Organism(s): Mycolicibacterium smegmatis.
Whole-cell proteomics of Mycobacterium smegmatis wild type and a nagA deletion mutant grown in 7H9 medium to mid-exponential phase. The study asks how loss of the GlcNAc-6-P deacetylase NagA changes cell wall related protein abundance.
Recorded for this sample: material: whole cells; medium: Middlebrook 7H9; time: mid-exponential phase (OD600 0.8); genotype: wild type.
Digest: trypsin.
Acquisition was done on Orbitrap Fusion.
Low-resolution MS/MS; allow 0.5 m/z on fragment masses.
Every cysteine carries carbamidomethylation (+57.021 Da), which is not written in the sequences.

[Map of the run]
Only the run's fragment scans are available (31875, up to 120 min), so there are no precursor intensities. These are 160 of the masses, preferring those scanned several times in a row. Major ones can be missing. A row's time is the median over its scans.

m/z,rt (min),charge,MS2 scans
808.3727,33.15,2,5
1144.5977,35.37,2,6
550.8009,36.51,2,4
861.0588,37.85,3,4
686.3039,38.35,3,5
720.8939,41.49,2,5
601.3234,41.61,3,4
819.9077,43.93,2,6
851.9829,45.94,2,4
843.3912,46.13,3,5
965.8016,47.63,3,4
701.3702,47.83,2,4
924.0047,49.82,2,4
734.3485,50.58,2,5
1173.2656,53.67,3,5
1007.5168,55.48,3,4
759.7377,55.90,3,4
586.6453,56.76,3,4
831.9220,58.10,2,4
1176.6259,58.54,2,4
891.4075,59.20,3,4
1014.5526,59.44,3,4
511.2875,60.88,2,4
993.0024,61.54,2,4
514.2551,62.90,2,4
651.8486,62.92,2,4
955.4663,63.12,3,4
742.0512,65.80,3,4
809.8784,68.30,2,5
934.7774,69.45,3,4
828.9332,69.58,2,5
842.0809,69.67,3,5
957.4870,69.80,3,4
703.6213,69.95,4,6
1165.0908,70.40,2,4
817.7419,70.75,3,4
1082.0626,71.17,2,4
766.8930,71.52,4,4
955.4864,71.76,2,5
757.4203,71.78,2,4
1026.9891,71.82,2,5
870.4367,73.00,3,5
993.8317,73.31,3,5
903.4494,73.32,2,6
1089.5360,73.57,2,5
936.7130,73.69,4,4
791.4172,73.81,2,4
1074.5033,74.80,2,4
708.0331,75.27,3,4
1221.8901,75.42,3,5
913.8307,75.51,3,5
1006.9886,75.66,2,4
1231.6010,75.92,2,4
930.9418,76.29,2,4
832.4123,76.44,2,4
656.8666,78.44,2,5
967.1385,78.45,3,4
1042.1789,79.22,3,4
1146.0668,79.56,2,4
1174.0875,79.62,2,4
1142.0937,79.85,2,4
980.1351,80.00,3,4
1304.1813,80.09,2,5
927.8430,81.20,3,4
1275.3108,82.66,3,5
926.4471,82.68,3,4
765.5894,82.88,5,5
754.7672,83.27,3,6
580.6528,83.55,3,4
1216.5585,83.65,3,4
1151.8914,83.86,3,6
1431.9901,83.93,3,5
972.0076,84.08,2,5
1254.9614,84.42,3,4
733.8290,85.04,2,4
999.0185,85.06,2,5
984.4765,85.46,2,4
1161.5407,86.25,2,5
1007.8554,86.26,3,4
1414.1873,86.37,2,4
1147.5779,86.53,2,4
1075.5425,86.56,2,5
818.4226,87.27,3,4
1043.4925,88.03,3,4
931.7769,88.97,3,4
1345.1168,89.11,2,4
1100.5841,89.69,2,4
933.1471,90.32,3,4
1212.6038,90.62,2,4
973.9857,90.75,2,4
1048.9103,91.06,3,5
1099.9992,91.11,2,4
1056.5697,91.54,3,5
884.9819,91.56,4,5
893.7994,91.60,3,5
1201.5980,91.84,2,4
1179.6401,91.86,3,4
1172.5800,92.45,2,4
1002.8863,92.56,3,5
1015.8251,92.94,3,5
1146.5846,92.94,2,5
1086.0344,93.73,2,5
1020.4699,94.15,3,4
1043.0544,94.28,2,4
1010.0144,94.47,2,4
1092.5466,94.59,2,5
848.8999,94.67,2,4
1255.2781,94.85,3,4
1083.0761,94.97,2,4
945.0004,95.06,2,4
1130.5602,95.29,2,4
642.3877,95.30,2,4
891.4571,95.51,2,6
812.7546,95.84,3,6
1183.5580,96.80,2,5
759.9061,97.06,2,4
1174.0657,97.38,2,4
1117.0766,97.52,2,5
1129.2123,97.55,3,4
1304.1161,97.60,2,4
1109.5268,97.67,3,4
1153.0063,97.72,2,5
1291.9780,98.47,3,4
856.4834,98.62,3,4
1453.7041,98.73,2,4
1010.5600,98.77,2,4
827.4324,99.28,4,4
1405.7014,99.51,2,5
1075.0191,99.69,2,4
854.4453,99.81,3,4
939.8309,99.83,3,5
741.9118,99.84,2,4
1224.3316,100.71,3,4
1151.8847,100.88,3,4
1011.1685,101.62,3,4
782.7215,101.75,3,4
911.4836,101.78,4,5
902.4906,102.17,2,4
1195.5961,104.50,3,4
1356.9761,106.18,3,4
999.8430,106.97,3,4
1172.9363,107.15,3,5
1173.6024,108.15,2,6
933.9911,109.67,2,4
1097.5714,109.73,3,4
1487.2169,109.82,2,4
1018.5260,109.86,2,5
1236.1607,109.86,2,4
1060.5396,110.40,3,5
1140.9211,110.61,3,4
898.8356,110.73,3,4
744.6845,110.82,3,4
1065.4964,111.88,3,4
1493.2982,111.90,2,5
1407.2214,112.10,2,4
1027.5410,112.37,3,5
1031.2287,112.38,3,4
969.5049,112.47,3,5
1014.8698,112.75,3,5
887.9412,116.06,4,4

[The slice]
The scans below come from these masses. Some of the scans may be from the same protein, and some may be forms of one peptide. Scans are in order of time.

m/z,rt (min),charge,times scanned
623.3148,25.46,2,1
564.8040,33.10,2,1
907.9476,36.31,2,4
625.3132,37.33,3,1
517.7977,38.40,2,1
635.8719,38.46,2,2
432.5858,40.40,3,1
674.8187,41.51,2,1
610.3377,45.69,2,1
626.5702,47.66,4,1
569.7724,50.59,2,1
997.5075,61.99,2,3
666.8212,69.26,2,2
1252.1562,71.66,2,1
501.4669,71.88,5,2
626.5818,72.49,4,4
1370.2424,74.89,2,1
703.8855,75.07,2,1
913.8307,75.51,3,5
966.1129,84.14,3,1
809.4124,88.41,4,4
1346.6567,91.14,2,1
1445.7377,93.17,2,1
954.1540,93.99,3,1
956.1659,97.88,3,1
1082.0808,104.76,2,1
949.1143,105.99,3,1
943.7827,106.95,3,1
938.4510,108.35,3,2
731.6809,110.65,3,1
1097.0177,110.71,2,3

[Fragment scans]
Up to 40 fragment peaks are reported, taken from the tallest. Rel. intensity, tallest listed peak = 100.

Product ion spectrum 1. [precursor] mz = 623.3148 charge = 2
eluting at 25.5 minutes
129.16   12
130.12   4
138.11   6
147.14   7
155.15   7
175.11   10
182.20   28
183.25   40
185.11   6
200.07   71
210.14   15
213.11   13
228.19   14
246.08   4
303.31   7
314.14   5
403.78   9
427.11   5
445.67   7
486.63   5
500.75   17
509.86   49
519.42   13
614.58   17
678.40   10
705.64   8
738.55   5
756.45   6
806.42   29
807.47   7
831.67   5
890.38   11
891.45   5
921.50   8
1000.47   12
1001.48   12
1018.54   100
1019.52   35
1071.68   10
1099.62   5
Fragment annotation:
mz,ion
147.14,y1+
303.31,y2+
519.42,y4+
806.42,y6+
403.78,y6++
921.50,y7+
1018.54,y8+
509.86,y8++
228.19,b2+
129.16,y1-H2O+
1000.47,y8-H2O+
500.75,y8-H2O++
210.14,b2-H2O+
200.07,a2+
614.58,prec-H2O++
807.47,y6+ isotope
1019.52,y8+ isotope
Sequence: QVPDTWSERK [0.99]

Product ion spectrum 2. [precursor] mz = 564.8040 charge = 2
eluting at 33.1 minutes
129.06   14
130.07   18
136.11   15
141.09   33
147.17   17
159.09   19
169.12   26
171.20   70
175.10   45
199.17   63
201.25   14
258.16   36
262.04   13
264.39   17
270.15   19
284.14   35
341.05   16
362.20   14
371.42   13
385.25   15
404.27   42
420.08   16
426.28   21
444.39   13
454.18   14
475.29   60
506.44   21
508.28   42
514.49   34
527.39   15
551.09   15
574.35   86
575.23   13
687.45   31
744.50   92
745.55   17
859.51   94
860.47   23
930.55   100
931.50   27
Fragment annotation:
mz,ion
175.10,y1+
404.27,y4+
475.29,y5+
574.35,y6+
687.45,y7+
744.50,y8+
859.51,y9+
930.55,y10+
514.49,y11++
199.17,b2+
270.15,b3+
385.25,b4+
171.20,a2+
575.23,y6+ isotope
745.55,y8+ isotope
860.47,y9+ isotope
931.50,y10+ isotope
Sequence: TPADGLVAGTAR [0.99]

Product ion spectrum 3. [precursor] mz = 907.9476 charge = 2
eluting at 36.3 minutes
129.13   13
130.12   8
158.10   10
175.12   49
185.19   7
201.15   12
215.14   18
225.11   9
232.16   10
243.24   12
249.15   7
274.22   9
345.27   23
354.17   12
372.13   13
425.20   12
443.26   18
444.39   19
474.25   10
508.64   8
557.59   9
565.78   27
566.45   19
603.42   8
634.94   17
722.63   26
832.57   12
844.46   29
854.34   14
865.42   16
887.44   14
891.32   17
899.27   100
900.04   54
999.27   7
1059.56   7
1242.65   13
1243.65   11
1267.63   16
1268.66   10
Fragment annotation:
mz,ion
175.12,y1+
274.22,y2+
345.27,y3+
474.25,y4+
603.42,y5+
887.44,y8+
444.39,y8++
565.78,y10++
722.63,y13++
243.24,b2+
372.13,b3+
443.26,b4+
158.10,y1-NH3+
1242.65,y11-NH3+
225.11,b2-H2O+
354.17,b3-H2O+
425.20,b4-H2O+
215.14,a2+
899.27,prec-H2O++
1243.65,y11-NH3+ isotope
Sequence: ELEAIENEGAREEAVR [0.99]

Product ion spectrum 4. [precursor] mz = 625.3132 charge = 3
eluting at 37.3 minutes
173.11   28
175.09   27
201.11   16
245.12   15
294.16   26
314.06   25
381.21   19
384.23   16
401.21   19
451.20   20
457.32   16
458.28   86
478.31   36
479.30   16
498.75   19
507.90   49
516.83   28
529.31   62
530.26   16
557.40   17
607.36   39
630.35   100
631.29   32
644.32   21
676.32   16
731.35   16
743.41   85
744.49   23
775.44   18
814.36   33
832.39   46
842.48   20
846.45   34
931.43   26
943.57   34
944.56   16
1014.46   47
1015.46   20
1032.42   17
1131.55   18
Fragment annotation:
mz,ion
175.09,y1+
401.21,y3+
201.11,y3++
458.28,y4+
630.35,y6+
743.41,y7+
842.48,y8+
943.57,y9+
644.32,b6+
731.35,b7+
832.39,b8+
931.43,b9+
1032.42,b10+
516.83,b10++
1131.55,b11+
384.23,y3-NH3+
814.36,b8-H2O+
457.32,b9-H2O++
1014.46,b10-H2O+
507.90,b10-H2O++
557.40,b11-H2O++
529.31,y5+ or b5+
631.29,y6+ isotope
744.49,y7+ isotope
944.56,y9+ isotope
1015.46,b10-H2O+ isotope
Sequence: EREGGDSTVTVLTAGPER [0.99]

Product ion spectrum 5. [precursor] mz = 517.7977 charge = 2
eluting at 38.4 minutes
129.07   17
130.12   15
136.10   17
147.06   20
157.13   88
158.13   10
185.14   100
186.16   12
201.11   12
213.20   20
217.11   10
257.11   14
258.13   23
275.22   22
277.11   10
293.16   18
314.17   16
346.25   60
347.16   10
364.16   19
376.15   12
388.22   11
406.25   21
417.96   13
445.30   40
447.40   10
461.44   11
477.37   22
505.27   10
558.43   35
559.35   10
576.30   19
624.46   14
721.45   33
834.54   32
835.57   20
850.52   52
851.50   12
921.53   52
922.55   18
Fragment annotation:
mz,ion
147.06,y1+
275.22,y2+
346.25,y3+
445.30,y4+
558.43,y5+
721.45,y6+
850.52,y7+
921.53,y8+
461.44,y8++
185.14,b2+
314.17,b3+
477.37,b4+
257.11,y2-H2O+
258.13,y2-NH3+
157.13,a2+
136.10,imm Y
559.35,y5+ isotope
851.50,y7+ isotope
922.55,y8+ isotope
Sequence: IAEYLVAQK [0.99]

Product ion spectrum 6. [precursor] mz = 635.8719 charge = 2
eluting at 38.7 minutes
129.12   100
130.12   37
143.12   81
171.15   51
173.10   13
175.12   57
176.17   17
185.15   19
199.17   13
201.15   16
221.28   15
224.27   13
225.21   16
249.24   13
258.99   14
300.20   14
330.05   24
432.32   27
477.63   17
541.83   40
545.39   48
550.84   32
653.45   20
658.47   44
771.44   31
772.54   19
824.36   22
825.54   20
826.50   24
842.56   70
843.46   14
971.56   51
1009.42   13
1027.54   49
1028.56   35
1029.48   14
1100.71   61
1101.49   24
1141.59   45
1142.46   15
Fragment annotation:
mz,ion
175.12,y1+
432.32,y3+
545.39,y4+
658.47,y5+
330.05,y5++
771.44,y6+
842.56,y7+
971.56,y8+
1100.71,y9+
550.84,y9++
171.15,b2+
300.20,b3+
143.12,a2+
772.54,y6+ isotope
843.46,y7+ isotope
Sequence: AVEEALLIKER [0.99]

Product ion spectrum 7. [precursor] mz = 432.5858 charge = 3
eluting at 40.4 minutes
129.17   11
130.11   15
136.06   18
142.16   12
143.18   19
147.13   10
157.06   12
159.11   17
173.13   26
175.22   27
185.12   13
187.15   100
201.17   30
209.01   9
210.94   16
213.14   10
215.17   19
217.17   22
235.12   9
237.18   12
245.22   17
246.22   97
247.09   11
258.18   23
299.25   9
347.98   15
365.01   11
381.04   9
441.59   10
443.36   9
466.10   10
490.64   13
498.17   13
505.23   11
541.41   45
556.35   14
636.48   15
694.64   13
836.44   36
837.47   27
Fragment annotation:
mz,ion
175.22,y1+
246.22,y2+
441.59,y8++
541.41,y10++
215.17,b2+
157.06,y1-H2O+
187.15,a2+
Sequence: TITVGLPRPDAR [0.90]

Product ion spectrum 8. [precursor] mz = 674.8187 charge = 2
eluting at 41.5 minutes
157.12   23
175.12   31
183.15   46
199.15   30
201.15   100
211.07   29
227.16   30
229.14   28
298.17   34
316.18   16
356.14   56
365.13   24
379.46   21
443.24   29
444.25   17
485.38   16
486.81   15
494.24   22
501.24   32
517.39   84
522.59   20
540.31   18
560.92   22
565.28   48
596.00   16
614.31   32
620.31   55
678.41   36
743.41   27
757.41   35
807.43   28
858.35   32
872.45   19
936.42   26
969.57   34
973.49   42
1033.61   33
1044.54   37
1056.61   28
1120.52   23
Fragment annotation:
mz,ion
365.13,y3+
494.24,y4+
565.28,y5+
678.41,y6+
807.43,y7+
936.42,y8+
1033.61,y9+
517.39,y9++
1120.52,y10+
560.92,y10++
229.14,b2+
316.18,b3+
211.07,b2-H2O+
298.17,b3-H2O+
201.15,a2+
Sequence: EVSPEEIAEAM(ox)K [0.99]

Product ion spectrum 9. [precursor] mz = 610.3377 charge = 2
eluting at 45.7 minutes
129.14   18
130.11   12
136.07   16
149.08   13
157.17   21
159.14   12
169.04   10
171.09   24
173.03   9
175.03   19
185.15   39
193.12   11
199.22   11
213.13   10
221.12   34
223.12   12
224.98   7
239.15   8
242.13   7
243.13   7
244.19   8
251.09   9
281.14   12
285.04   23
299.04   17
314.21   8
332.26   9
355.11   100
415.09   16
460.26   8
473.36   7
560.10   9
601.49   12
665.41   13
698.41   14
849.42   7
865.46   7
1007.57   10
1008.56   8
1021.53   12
Fragment annotation:
mz,ion
332.26,y4+
665.41,y7+
865.46,y9+
355.11,b4+
129.14,y1-H2O+
244.19,y3-NH3+
314.21,y4-H2O+
169.04,b2-H2O+
159.14,a2+
601.49,prec-H2O++
136.07,imm Y
Sequence: VSPATVYAVAGGK [0.90]

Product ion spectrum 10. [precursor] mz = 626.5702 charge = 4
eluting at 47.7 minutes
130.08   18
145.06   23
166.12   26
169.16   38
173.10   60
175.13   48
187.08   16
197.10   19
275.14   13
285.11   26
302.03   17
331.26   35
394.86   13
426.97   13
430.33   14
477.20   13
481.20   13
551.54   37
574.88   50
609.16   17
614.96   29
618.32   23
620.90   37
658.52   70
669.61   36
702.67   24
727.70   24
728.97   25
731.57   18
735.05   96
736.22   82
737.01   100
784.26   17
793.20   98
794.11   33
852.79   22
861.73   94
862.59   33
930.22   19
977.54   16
Fragment annotation:
mz,ion
175.13,y1+
331.26,y2+
166.12,y2++
426.97,y7++
477.20,y8++
614.96,y11++
658.52,y12++
793.20,y15++
861.73,y16++
574.88,y16+++
930.22,y17++
669.61,y18+++
702.67,y19+++
735.05,y20+++
173.10,b2+
302.03,b3+
551.54,b16+++
731.57,b14-H2O++
145.06,a2+
Sequence: DGEPVFHHLGVSGFATHAVVDRR [0.99]

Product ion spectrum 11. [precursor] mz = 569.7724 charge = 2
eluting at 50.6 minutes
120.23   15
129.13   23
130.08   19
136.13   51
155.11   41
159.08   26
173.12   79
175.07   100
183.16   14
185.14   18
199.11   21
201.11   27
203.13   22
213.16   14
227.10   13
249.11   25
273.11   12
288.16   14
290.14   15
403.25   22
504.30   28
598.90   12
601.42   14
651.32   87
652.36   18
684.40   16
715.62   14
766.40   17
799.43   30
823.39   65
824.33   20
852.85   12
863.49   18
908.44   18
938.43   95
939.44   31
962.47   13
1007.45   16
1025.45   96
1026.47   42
Fragment annotation:
mz,ion
175.07,y1+
290.14,y2+
403.25,y3+
504.30,y4+
651.32,y5+
766.40,y6+
823.39,y7+
938.43,y8+
1025.45,y9+
201.11,b2+
273.11,y2-NH3+
1007.45,y9-H2O+
183.16,b2-H2O+
173.12,a2+
288.16,a3+
652.36,y5+ isotope
824.33,y7+ isotope
939.44,y8+ isotope
1026.47,y9+ isotope
Sequence: LSDGDFTLDR [0.99]

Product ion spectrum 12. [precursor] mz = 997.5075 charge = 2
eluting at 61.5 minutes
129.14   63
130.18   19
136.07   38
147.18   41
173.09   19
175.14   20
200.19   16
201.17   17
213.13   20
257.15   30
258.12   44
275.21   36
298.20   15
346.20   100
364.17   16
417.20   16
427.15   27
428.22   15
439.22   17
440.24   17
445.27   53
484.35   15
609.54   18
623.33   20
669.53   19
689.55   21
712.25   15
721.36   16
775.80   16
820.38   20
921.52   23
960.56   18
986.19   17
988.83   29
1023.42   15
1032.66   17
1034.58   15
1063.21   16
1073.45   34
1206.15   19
Relative to scan 5, the neutral mass is about 959.42 Da heavier. Shared peaks include scan 5's y1+, y2+, y3+, y4+, y6+ and y8+.
Fragment annotation:
mz,ion
147.18,y1+
275.21,y2+
346.20,y3+
445.27,y4+
721.36,y6+
921.52,y8+
1034.58,y9+
689.55,y13++
201.17,b2+
960.56,b10+
1073.45,b11+
129.14,y1-H2O+
257.15,y2-H2O+
258.12,y2-NH3+
298.20,b3-H2O+
427.15,b4-H2O+
484.35,b5-H2O+
173.09,a2+
417.20,a4+
988.83,prec-H2O++
136.07,imm Y
Sequence: VTDEGDGGTKIAEYLVAQK [0.99]

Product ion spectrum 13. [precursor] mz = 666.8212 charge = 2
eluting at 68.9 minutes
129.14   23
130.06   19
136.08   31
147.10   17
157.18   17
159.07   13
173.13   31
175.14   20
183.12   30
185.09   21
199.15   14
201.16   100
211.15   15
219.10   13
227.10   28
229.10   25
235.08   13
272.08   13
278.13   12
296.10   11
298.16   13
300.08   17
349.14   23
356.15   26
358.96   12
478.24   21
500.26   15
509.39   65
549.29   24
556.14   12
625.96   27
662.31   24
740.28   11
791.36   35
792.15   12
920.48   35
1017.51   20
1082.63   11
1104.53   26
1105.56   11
Compared with scan 8, the neutral mass is about 16.00 Da lighter. Recurring here: scan 8's b2+. Shifted by that mass: that scan's y3+ to 349.14, y4+ to 478.24, y5+ to 549.29, y6+ to 662.31, y7+ to 791.36.
Fragment annotation:
mz,ion
147.10,y1+
278.13,y2+
349.14,y3+
478.24,y4+
549.29,y5+
662.31,y6+
791.36,y7+
920.48,y8+
1017.51,y9+
509.39,y9++
1104.53,y10+
229.10,b2+
129.14,y1-H2O+
500.26,y9-H2O++
211.15,b2-H2O+
298.16,b3-H2O+
201.16,a2+
1105.56,y10+ isotope
Sequence: EVSPEEIAEAMK [0.99]

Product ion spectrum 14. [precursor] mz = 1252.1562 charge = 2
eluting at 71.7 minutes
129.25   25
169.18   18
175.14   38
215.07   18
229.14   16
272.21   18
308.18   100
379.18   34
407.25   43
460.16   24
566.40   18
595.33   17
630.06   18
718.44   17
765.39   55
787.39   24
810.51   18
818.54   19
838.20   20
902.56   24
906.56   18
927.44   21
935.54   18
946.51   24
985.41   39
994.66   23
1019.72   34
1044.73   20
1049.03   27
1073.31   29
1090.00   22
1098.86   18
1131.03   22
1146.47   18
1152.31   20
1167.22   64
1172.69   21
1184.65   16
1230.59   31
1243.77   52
Fragment annotation:
mz,ion
175.14,y1+
460.16,y4+
818.54,y7+
946.51,y8+
1172.69,y10+
927.44,y17++
985.41,y18++
1049.03,y19++
1098.86,y20++
1167.22,y21++
308.18,b3+
407.25,b4+
765.39,b7+
935.54,b9+
1073.31,b20++
229.14,y2-NH3+
379.18,a4+
Sequence: AVHVKDDGLHGSDLIQTAWTLAR [0.99]

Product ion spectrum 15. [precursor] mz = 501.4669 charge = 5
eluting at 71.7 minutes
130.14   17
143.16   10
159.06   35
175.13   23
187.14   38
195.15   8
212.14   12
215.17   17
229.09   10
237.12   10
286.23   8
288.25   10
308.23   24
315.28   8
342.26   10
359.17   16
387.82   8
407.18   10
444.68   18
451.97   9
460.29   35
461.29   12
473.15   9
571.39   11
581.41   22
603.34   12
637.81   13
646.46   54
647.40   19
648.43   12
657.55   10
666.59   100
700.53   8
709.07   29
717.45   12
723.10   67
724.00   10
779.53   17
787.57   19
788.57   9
Same neutral mass as scan 14, at another charge and at about the same time. Shared peaks include that scan's b3+, b4+, y1+ and y4+.
Fragment annotation:
mz,ion
175.13,y1+
359.17,y3+
460.29,y4+
646.46,y5+
717.45,y6+
308.23,b3+
407.18,b4+
666.59,b13++
723.10,b14++
779.53,b15++
342.26,y3-NH3+
143.16,a2+
159.06,imm W
461.29,y4+ isotope
647.40,y5+ isotope
Sequence: AVHVKDDGLHGSDLIQTAWTLAR [0.90]

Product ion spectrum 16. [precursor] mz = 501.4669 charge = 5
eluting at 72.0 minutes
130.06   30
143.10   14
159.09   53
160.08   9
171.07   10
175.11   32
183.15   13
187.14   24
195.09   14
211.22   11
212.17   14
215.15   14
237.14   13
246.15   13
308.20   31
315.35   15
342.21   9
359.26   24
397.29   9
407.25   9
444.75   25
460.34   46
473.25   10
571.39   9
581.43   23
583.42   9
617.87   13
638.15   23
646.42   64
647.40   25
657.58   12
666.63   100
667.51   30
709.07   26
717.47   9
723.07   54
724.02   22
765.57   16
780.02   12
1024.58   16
Same precursor as scan 15 and at about the same time. The peaks in common include that scan's b4+, b13++, b14++, y1+, y3+, y4+, y5+ and y6+.
Fragment annotation:
mz,ion
175.11,y1+
246.15,y2+
359.26,y3+
460.34,y4+
646.42,y5+
717.47,y6+
171.07,b2+
308.20,b3+
407.25,b4+
765.57,b7+
666.63,b13++
444.75,b13+++
723.07,b14++
342.21,y3-NH3+
143.10,a2+
159.09,imm W
647.40,y5+ isotope
Sequence: AVHVKDDGLHGSDLIQTAWTLAR [0.99]

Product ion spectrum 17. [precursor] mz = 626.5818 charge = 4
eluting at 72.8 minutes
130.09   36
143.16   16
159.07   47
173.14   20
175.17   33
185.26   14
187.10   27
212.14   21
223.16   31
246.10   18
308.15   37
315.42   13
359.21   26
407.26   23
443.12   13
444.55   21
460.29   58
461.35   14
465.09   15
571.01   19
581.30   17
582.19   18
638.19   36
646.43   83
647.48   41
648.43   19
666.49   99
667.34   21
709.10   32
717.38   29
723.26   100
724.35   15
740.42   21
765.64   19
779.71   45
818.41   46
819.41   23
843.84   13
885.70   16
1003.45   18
Same neutral mass as scan 15, in a different charge state. Recurring here: scan 15's b13++, b14++, b15++, y1+, y3+, y4+, y5+ and y6+.
Fragment annotation:
mz,ion
175.17,y1+
246.10,y2+
359.21,y3+
460.29,y4+
646.43,y5+
717.38,y6+
818.41,y7+
308.15,b3+
407.26,b4+
666.49,b13++
444.55,b13+++
723.26,b14++
779.71,b15++
843.84,b16++
143.16,a2+
159.07,imm W
461.35,y4+ isotope
647.48,y5+ isotope
819.41,y7+ isotope
Sequence: AVHVKDDGLHGSDLIQTAWTLAR [0.99]

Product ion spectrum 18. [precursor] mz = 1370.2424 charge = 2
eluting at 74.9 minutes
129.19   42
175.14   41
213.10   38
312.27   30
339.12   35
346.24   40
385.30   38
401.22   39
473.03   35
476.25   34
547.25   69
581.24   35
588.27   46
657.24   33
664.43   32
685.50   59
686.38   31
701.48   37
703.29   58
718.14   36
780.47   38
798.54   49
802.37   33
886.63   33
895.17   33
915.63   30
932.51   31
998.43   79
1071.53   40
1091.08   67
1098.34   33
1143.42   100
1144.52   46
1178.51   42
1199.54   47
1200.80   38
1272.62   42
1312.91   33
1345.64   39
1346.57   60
Fragment annotation:
mz,ion
476.25,y5+
547.25,y6+
703.29,y8+
802.37,y9+
1143.42,y12+
1272.62,y13+
685.50,b6+
798.54,b7+
998.43,b9+
780.47,b7-H2O+
686.38,b6+ isotope
1144.52,y12+ isotope
Sequence: KKEVTVLSLAEIGVEPDEVGVANAGSK [0.90]

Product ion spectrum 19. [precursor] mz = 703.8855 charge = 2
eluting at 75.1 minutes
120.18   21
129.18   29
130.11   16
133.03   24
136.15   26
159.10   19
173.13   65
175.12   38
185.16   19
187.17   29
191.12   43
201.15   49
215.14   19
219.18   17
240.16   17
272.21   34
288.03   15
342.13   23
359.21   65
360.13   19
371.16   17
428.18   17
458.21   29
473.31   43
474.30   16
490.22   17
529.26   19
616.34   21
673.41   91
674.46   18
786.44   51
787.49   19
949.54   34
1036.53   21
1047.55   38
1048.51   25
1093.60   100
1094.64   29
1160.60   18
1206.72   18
Fragment annotation:
mz,ion
175.12,y1+
359.21,y3+
529.26,y5+
616.34,y6+
673.41,y7+
786.44,y8+
949.54,y9+
1036.53,y10+
1093.60,y11+
1206.72,y12+
201.15,b2+
371.16,b4+
342.13,y3-NH3+
173.13,a2+
458.21,y4+ or b5+
136.15,imm Y
360.13,y3+ isotope
674.46,y7+ isotope
787.49,y8+ isotope
1094.64,y11+ isotope
Sequence: SLIGSYLGSAVPSR [0.99]

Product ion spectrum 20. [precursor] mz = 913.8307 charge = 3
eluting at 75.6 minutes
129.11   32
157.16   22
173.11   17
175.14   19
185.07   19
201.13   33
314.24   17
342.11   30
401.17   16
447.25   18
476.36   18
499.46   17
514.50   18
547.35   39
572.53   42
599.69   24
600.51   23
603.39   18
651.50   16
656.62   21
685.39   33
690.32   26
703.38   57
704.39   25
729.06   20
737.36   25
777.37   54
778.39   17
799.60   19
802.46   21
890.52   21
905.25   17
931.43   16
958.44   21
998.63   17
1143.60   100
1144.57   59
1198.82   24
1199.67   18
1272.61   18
The same neutral mass as scan 18, in a different charge state. The peaks in common include that scan's b9+, y5+, y6+, y8+, y9+, y12+ and y13+.
Fragment annotation:
mz,ion
476.36,y5+
547.35,y6+
703.38,y8+
802.46,y9+
931.43,y10+
1143.60,y12+
572.53,y12++
1272.61,y13+
998.63,b9+
1198.82,b11+
656.62,b12++
905.25,b17++
129.11,y1-H2O+ or b2++
685.39,b6+ or b13++
704.39,y8+ isotope
1144.57,y12+ isotope
1199.67,b11+ isotope
Sequence: KKEVTVLSLAEIGVEPDEVGVANAGSK [0.90]

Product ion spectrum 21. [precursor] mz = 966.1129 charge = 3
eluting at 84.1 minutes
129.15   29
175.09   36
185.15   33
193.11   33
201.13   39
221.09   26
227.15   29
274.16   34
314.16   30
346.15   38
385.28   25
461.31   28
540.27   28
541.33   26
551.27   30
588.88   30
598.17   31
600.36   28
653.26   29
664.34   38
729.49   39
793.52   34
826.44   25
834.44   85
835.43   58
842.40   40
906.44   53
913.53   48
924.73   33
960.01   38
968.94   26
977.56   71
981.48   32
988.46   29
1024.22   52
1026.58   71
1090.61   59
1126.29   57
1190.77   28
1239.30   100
Fragment annotation:
mz,ion
175.09,y1+
346.15,y3+
461.31,y4+
834.44,y7+
981.48,y8+
793.52,y13++
540.27,b5+
653.26,b6+
960.01,prec-H2O+++
835.43,y7+ isotope
Sequence: IM(ox)HAALSINGSTVM(ox)LNDDFPEFDNGR [0.90]

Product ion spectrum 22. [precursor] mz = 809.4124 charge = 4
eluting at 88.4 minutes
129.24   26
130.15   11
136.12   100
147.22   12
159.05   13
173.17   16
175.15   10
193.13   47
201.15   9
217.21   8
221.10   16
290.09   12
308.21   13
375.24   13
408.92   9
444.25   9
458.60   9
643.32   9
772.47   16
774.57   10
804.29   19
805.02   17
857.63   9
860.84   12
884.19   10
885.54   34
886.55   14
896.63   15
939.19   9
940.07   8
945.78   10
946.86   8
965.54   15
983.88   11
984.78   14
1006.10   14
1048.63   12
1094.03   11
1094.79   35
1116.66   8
Fragment annotation:
mz,ion
175.15,y1+
444.25,y3+
774.57,y7+
860.84,y17++
772.47,b9+
885.54,b10+
643.32,y5-NH3+ or b14++
805.02,prec-H2O++++
886.55,b10+ isotope
Sequence: STVAAALTGLSEPSAGTATLDGADVFGGGSELRR [0.50]; else none of these [0.50]

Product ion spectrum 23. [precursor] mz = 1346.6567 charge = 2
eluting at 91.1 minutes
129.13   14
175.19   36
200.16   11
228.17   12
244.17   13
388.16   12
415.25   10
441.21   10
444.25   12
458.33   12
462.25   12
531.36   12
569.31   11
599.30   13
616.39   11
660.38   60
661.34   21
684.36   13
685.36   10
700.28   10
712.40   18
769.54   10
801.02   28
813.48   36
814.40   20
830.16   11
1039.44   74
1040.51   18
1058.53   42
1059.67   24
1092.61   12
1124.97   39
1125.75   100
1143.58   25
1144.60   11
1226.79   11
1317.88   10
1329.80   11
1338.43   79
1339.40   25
Fragment annotation:
mz,ion
175.19,y1+
531.36,y4+
660.38,y5+
1058.53,y9+
801.02,y14++
1039.44,y18++
1124.97,y20++
444.25,b4+
616.39,b6+
1092.61,b10+
599.30,b6-NH3+
661.34,y5+ isotope
1059.67,y9+ isotope
Sequence: KLSDGDFTLDREAADAVLDEINER [0.90]

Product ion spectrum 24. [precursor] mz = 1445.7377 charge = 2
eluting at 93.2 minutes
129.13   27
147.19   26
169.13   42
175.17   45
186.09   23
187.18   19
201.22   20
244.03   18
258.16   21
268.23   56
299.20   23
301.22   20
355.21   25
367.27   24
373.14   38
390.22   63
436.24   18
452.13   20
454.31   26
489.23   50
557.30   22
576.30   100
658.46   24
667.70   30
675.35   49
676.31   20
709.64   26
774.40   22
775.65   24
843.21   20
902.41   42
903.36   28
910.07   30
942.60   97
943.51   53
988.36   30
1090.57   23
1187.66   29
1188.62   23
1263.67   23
Fragment annotation:
mz,ion
147.19,y1+
390.22,y3+
489.23,y4+
576.30,y5+
675.35,y6+
774.40,y7+
942.60,y9+
201.22,b2+
557.30,b5+
902.41,b8+
1187.66,b11+
129.13,y1-H2O+
258.16,y2-H2O+
244.03,a3+
658.46,a6+
373.14,y3-NH3+ or a4+
676.31,y6+ isotope
903.36,b8+ isotope
943.51,y9+ isotope
1188.62,b11+ isotope
Sequence: VTAERETDEGVFTLEASLPAVVSVNEK [0.90]

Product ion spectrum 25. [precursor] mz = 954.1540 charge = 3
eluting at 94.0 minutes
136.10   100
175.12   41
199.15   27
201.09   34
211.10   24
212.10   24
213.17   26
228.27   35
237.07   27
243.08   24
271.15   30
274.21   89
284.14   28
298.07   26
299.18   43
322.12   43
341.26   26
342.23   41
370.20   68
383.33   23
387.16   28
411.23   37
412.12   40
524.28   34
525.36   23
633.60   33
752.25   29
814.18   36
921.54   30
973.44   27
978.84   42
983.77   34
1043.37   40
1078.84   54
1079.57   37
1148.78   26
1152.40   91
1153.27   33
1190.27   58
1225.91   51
Fragment annotation:
mz,ion
175.12,y1+
274.21,y2+
973.44,y9+
921.54,y18++
978.84,y20++
1078.84,y22++
1152.40,y23++
1225.91,y24++
211.10,b2+
411.23,b4+
284.14,a3+
383.33,a4+
1043.37,y21++ or b21++
Sequence: LPTVFFAEGGGGRPGDTDIPTVSSLDVR [0.90]

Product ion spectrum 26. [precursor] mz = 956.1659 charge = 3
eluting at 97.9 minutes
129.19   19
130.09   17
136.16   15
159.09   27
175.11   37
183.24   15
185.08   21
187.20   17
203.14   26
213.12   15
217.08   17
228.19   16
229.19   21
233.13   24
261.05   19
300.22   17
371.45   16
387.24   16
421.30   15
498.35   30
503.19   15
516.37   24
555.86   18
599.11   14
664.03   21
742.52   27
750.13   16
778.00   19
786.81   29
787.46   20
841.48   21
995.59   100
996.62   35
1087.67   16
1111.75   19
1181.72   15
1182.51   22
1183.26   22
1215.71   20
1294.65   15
Fragment annotation:
mz,ion
175.11,y1+
387.24,y3+
841.48,y7+
421.30,y7++
995.59,y9+
498.35,y9++
1181.72,y11+
1294.65,y12+
261.05,b2+
1215.71,b11+
786.81,b14++
778.00,b14-H2O++
233.13,a2+
555.86,y10++ or b10-H2O++
136.16,imm Y
996.62,y9+ isotope
Sequence: PYAESRPLTISELDLADPGPDELLVR [0.90]

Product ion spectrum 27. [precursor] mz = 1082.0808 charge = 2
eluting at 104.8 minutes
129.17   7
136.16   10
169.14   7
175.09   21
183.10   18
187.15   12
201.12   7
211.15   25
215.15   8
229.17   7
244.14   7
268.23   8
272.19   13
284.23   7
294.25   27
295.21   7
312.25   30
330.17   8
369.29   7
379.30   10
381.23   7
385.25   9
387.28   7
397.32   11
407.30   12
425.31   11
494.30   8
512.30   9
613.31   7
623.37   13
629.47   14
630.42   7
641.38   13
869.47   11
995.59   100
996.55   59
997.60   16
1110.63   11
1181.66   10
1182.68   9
Compared with scan 26, this peptide measures about 703.33 Da lighter. Recurring here: that scan's y1+, y3+, y9+ and y11+. Shifted by that mass: that scan's b11+ to 512.30 (b5+ here).
Fragment annotation:
mz,ion
175.09,y1+
387.28,y3+
629.47,y5+
995.59,y9+
1110.63,y10+
1181.66,y11+
211.15,b2+
312.25,b3+
425.31,b4+
512.30,b5+
641.38,b6+
869.47,b8+
369.29,y3-H2O+
294.25,b3-H2O+
407.30,b4-H2O+
494.30,b5-H2O+
623.37,b6-H2O+
183.10,a2+
284.23,a3+
397.32,a4+
613.31,a6+
630.42,y5+ isotope
996.55,y9+ isotope
1182.68,y11+ isotope
Sequence: PLTISELDLADPGPDELLVR [0.99]

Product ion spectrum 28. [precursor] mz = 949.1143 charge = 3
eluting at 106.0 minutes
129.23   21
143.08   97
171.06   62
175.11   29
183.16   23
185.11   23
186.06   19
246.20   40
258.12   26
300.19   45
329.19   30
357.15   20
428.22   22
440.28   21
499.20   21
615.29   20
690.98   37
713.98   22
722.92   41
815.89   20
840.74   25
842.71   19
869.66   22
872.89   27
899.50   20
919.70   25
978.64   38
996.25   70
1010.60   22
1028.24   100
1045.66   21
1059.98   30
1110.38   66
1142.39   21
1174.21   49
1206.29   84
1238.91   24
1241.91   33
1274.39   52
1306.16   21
Fragment annotation:
mz,ion
175.11,y1+
722.92,y11++
815.89,y13++
872.89,y14++
1010.60,y16++
1059.98,y17++
1174.21,y19++
171.06,b2+
300.19,b3+
428.22,b5+
499.20,b6+
1206.29,b22++
143.08,a2+
Sequence: AVEAGAEVVM(ox)ELADQFWGDRYGM(ox)LR [0.99]

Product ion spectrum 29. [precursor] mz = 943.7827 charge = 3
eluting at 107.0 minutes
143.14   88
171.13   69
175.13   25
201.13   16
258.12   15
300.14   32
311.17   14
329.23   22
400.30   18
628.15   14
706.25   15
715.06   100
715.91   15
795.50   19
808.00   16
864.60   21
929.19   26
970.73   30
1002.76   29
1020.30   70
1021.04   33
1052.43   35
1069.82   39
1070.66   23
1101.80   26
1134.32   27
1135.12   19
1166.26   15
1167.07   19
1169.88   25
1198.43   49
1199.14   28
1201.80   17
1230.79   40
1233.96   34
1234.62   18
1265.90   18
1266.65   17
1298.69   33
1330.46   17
Relative to scan 28, this peptide measures about 15.99 Da lighter. The peaks in common include that scan's b2+, b3+ and y1+. Shifted by that mass, divided by the ion's charge: scan 28's y11++ to 715.06, y13++ to 808.00, y14++ to 864.60, y16++ to 1002.76, y17++ to 1052.43.
Fragment annotation:
mz,ion
175.13,y1+
795.50,y6+
715.06,y11++
808.00,y13++
864.60,y14++
929.19,y15++
1002.76,y16++
1052.43,y17++
1101.80,y18++
1166.26,y19++
1201.80,y20++
1265.90,y22++
1330.46,y23++
171.13,b2+
300.14,b3+
628.15,b7+
143.14,a2+
400.30,a5+
Sequence: AVEAGAEVVM(ox)ELADQFWGDRYGMLR [0.99]

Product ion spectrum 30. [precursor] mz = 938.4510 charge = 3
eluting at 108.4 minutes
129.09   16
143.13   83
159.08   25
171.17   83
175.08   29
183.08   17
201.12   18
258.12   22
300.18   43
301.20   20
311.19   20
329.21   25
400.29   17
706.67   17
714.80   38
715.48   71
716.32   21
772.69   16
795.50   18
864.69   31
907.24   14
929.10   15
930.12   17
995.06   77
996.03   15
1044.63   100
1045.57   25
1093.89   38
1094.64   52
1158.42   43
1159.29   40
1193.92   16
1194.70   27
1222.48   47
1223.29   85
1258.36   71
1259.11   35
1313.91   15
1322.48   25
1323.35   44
Compared with scan 29, the neutral mass is about 16.00 Da lighter. Shared peaks include that scan's b2+, b3+, y1+, y6+, y11++, y14++ and y15++. Shifted by that mass, divided by the ion's charge: that scan's y18++ to 1093.89, y19++ to 1158.42, y20++ to 1193.92, y23++ to 1322.48.
Fragment annotation:
mz,ion
175.08,y1+
795.50,y6+
714.80,y11++
864.69,y14++
929.10,y15++
1093.89,y18++
1158.42,y19++
1193.92,y20++
1222.48,y21++
1322.48,y23++
171.17,b2+
300.18,b3+
143.13,a2+
400.29,a5+
772.69,y12++ or y19+++
159.08,imm W
Sequence: AVEAGAEVVMELADQFWGDRYGMLR [0.99]

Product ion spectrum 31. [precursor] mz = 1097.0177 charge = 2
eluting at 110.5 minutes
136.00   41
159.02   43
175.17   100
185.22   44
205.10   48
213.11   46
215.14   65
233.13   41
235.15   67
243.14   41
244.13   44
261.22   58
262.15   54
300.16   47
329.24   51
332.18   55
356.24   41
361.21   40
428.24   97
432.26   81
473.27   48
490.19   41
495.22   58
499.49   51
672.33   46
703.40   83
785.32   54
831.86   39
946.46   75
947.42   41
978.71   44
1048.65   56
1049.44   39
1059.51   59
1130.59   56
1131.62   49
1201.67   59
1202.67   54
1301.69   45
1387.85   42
Against scan 28, the neutral mass is about 652.30 Da lighter. Shared peaks include that scan's b3+, b5+, b6+ and y1+.
Fragment annotation:
mz,ion
175.17,y1+
300.16,b3+
428.24,b5+
499.49,b6+
159.02,imm W
Sequence: AVEAGAEVVMELADQFWGDR [0.60]; else none of these [0.40]

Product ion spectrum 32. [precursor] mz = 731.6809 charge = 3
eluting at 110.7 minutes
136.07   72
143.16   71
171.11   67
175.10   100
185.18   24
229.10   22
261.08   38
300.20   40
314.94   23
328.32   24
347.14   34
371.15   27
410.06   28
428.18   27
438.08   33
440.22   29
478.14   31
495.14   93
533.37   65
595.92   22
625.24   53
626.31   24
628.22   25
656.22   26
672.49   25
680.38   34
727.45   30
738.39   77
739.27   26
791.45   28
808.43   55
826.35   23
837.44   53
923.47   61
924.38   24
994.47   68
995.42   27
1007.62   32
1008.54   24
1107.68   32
Against scan 30, the neutral mass is about 620.31 Da lighter. Shared peaks include that scan's b2+, b3+ and y1+.
Fragment annotation:
mz,ion
175.10,y1+
347.14,y3+
533.37,y4+
680.38,y5+
808.43,y6+
923.47,y7+
994.47,y8+
1107.68,y9+
171.11,b2+
300.20,b3+
371.15,b4+
428.18,b5+
628.22,b7+
314.94,b7++
727.45,b8+
826.35,b9+
791.45,y6-NH3+
143.16,a2+
924.38,y7+ isotope
995.42,y8+ isotope
Sequence: AVEAGAEVVMELADQFWGDR [0.99]

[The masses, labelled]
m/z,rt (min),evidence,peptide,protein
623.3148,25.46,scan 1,QVPDTWSERK,etfB
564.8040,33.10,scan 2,TPADGLVAGTAR,Propionyl-CoA carboxylase (I7FNF9)
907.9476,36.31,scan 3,ELEAIENEGAREEAVR,Propionyl-CoA carboxylase (I7FNF9)
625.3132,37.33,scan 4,EREGGDSTVTVLTAGPER,etfB
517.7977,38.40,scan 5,IAEYLVAQK,etfB
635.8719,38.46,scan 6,AVEEALLIKER,etfB
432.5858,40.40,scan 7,TITVGLPRPDAR,adhE1
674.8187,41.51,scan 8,EVSPEEIAEAM(ox)K,Glyoxalase/bleomycin resistance protein/dioxygenase (I7FL00)
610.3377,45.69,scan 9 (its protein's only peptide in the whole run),VSPATVYAVAGGK,Transcriptional regulator (A0QT79) (rests on one peptide)
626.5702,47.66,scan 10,DGEPVFHHLGVSGFATHAVVDRR,adhE1
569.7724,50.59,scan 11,LSDGDFTLDR,etfB
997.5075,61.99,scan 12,VTDEGDGGTKIAEYLVAQK,etfB
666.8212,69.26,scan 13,EVSPEEIAEAMK,Glyoxalase/bleomycin resistance protein/dioxygenase (I7FL00)
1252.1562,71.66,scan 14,AVHVKDDGLHGSDLIQTAWTLAR,etfB
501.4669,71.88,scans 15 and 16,AVHVKDDGLHGSDLIQTAWTLAR,etfB
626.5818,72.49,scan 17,AVHVKDDGLHGSDLIQTAWTLAR,etfB
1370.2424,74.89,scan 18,KKEVTVLSLAEIGVEPDEVGVANAGSK,etfB
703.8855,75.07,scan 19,SLIGSYLGSAVPSR,adhE1
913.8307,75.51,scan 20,KKEVTVLSLAEIGVEPDEVGVANAGSK,etfB
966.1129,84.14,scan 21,IM(ox)HAALSINGSTVM(ox)LNDDFPEFDNGR,Glyoxalase/bleomycin resistance protein/dioxygenase (I7FL00)
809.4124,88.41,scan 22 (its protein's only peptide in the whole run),STVAAALTGLSEPSAGTATLDGADVFGGGSELRR (only a guess),"ABC transporter, ATP-binding protein (A0R0E4), if the peptide is right (rests on one peptide)"
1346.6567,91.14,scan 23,KLSDGDFTLDREAADAVLDEINER,etfB
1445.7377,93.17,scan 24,VTAERETDEGVFTLEASLPAVVSVNEK,etfB
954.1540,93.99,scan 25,LPTVFFAEGGGGRPGDTDIPTVSSLDVR,Propionyl-CoA carboxylase (I7FNF9)
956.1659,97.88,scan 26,PYAESRPLTISELDLADPGPDELLVR,adhE1
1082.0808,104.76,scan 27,PLTISELDLADPGPDELLVR,adhE1
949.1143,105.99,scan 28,AVEAGAEVVM(ox)ELADQFWGDRYGM(ox)LR,Glyoxalase/bleomycin resistance protein/dioxygenase (I7FL00)
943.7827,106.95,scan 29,AVEAGAEVVM(ox)ELADQFWGDRYGMLR,Glyoxalase/bleomycin resistance protein/dioxygenase (I7FL00)
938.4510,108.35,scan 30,AVEAGAEVVMELADQFWGDRYGMLR,Glyoxalase/bleomycin resistance protein/dioxygenase (I7FL00)
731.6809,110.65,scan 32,AVEAGAEVVMELADQFWGDR,Glyoxalase/bleomycin resistance protein/dioxygenase (I7FL00)
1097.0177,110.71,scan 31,AVEAGAEVVMELADQFWGDR (uncertain),"Glyoxalase/bleomycin resistance protein/dioxygenase (I7FL00), if the peptide is right"

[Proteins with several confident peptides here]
- Scans 1, 4, 5, 6, 11, 12, 14, 15, 16, 17, 18, 20, 23 and 24: 10 peptides of Electron transfer flavoprotein subunit beta (etfB, I7G6A9). These scans cover residues 10-69, 85-107, 158-184, 201-227 and 243-261 of its 263 residues.
- Scans 2, 3 and 25: 3 peptides of Propionyl-CoA carboxylase (MSMEI_6399, I7FNF9). These scans cover residues 80-91, 131-158 and 446-461 of its 517 residues.
- Scans 7, 10, 19, 26 and 27: 5 peptides of Zinc-type alcohol dehydrogenase (E subunit) AdhE (adhE1, I7F4P5). These scans cover residues 16-41, 132-154, 276-287 and 301-314 of its 363 residues.
- Scans 8, 13, 21, 28, 29, 30 and 32: 4 peptides of Glyoxalase/bleomycin resistance protein/dioxygenase (MSMEI_5530, I7FL00). These scans cover residues 44-69, 97-121 and 136-147 of its 151 residues. Scan 31 may belong here too.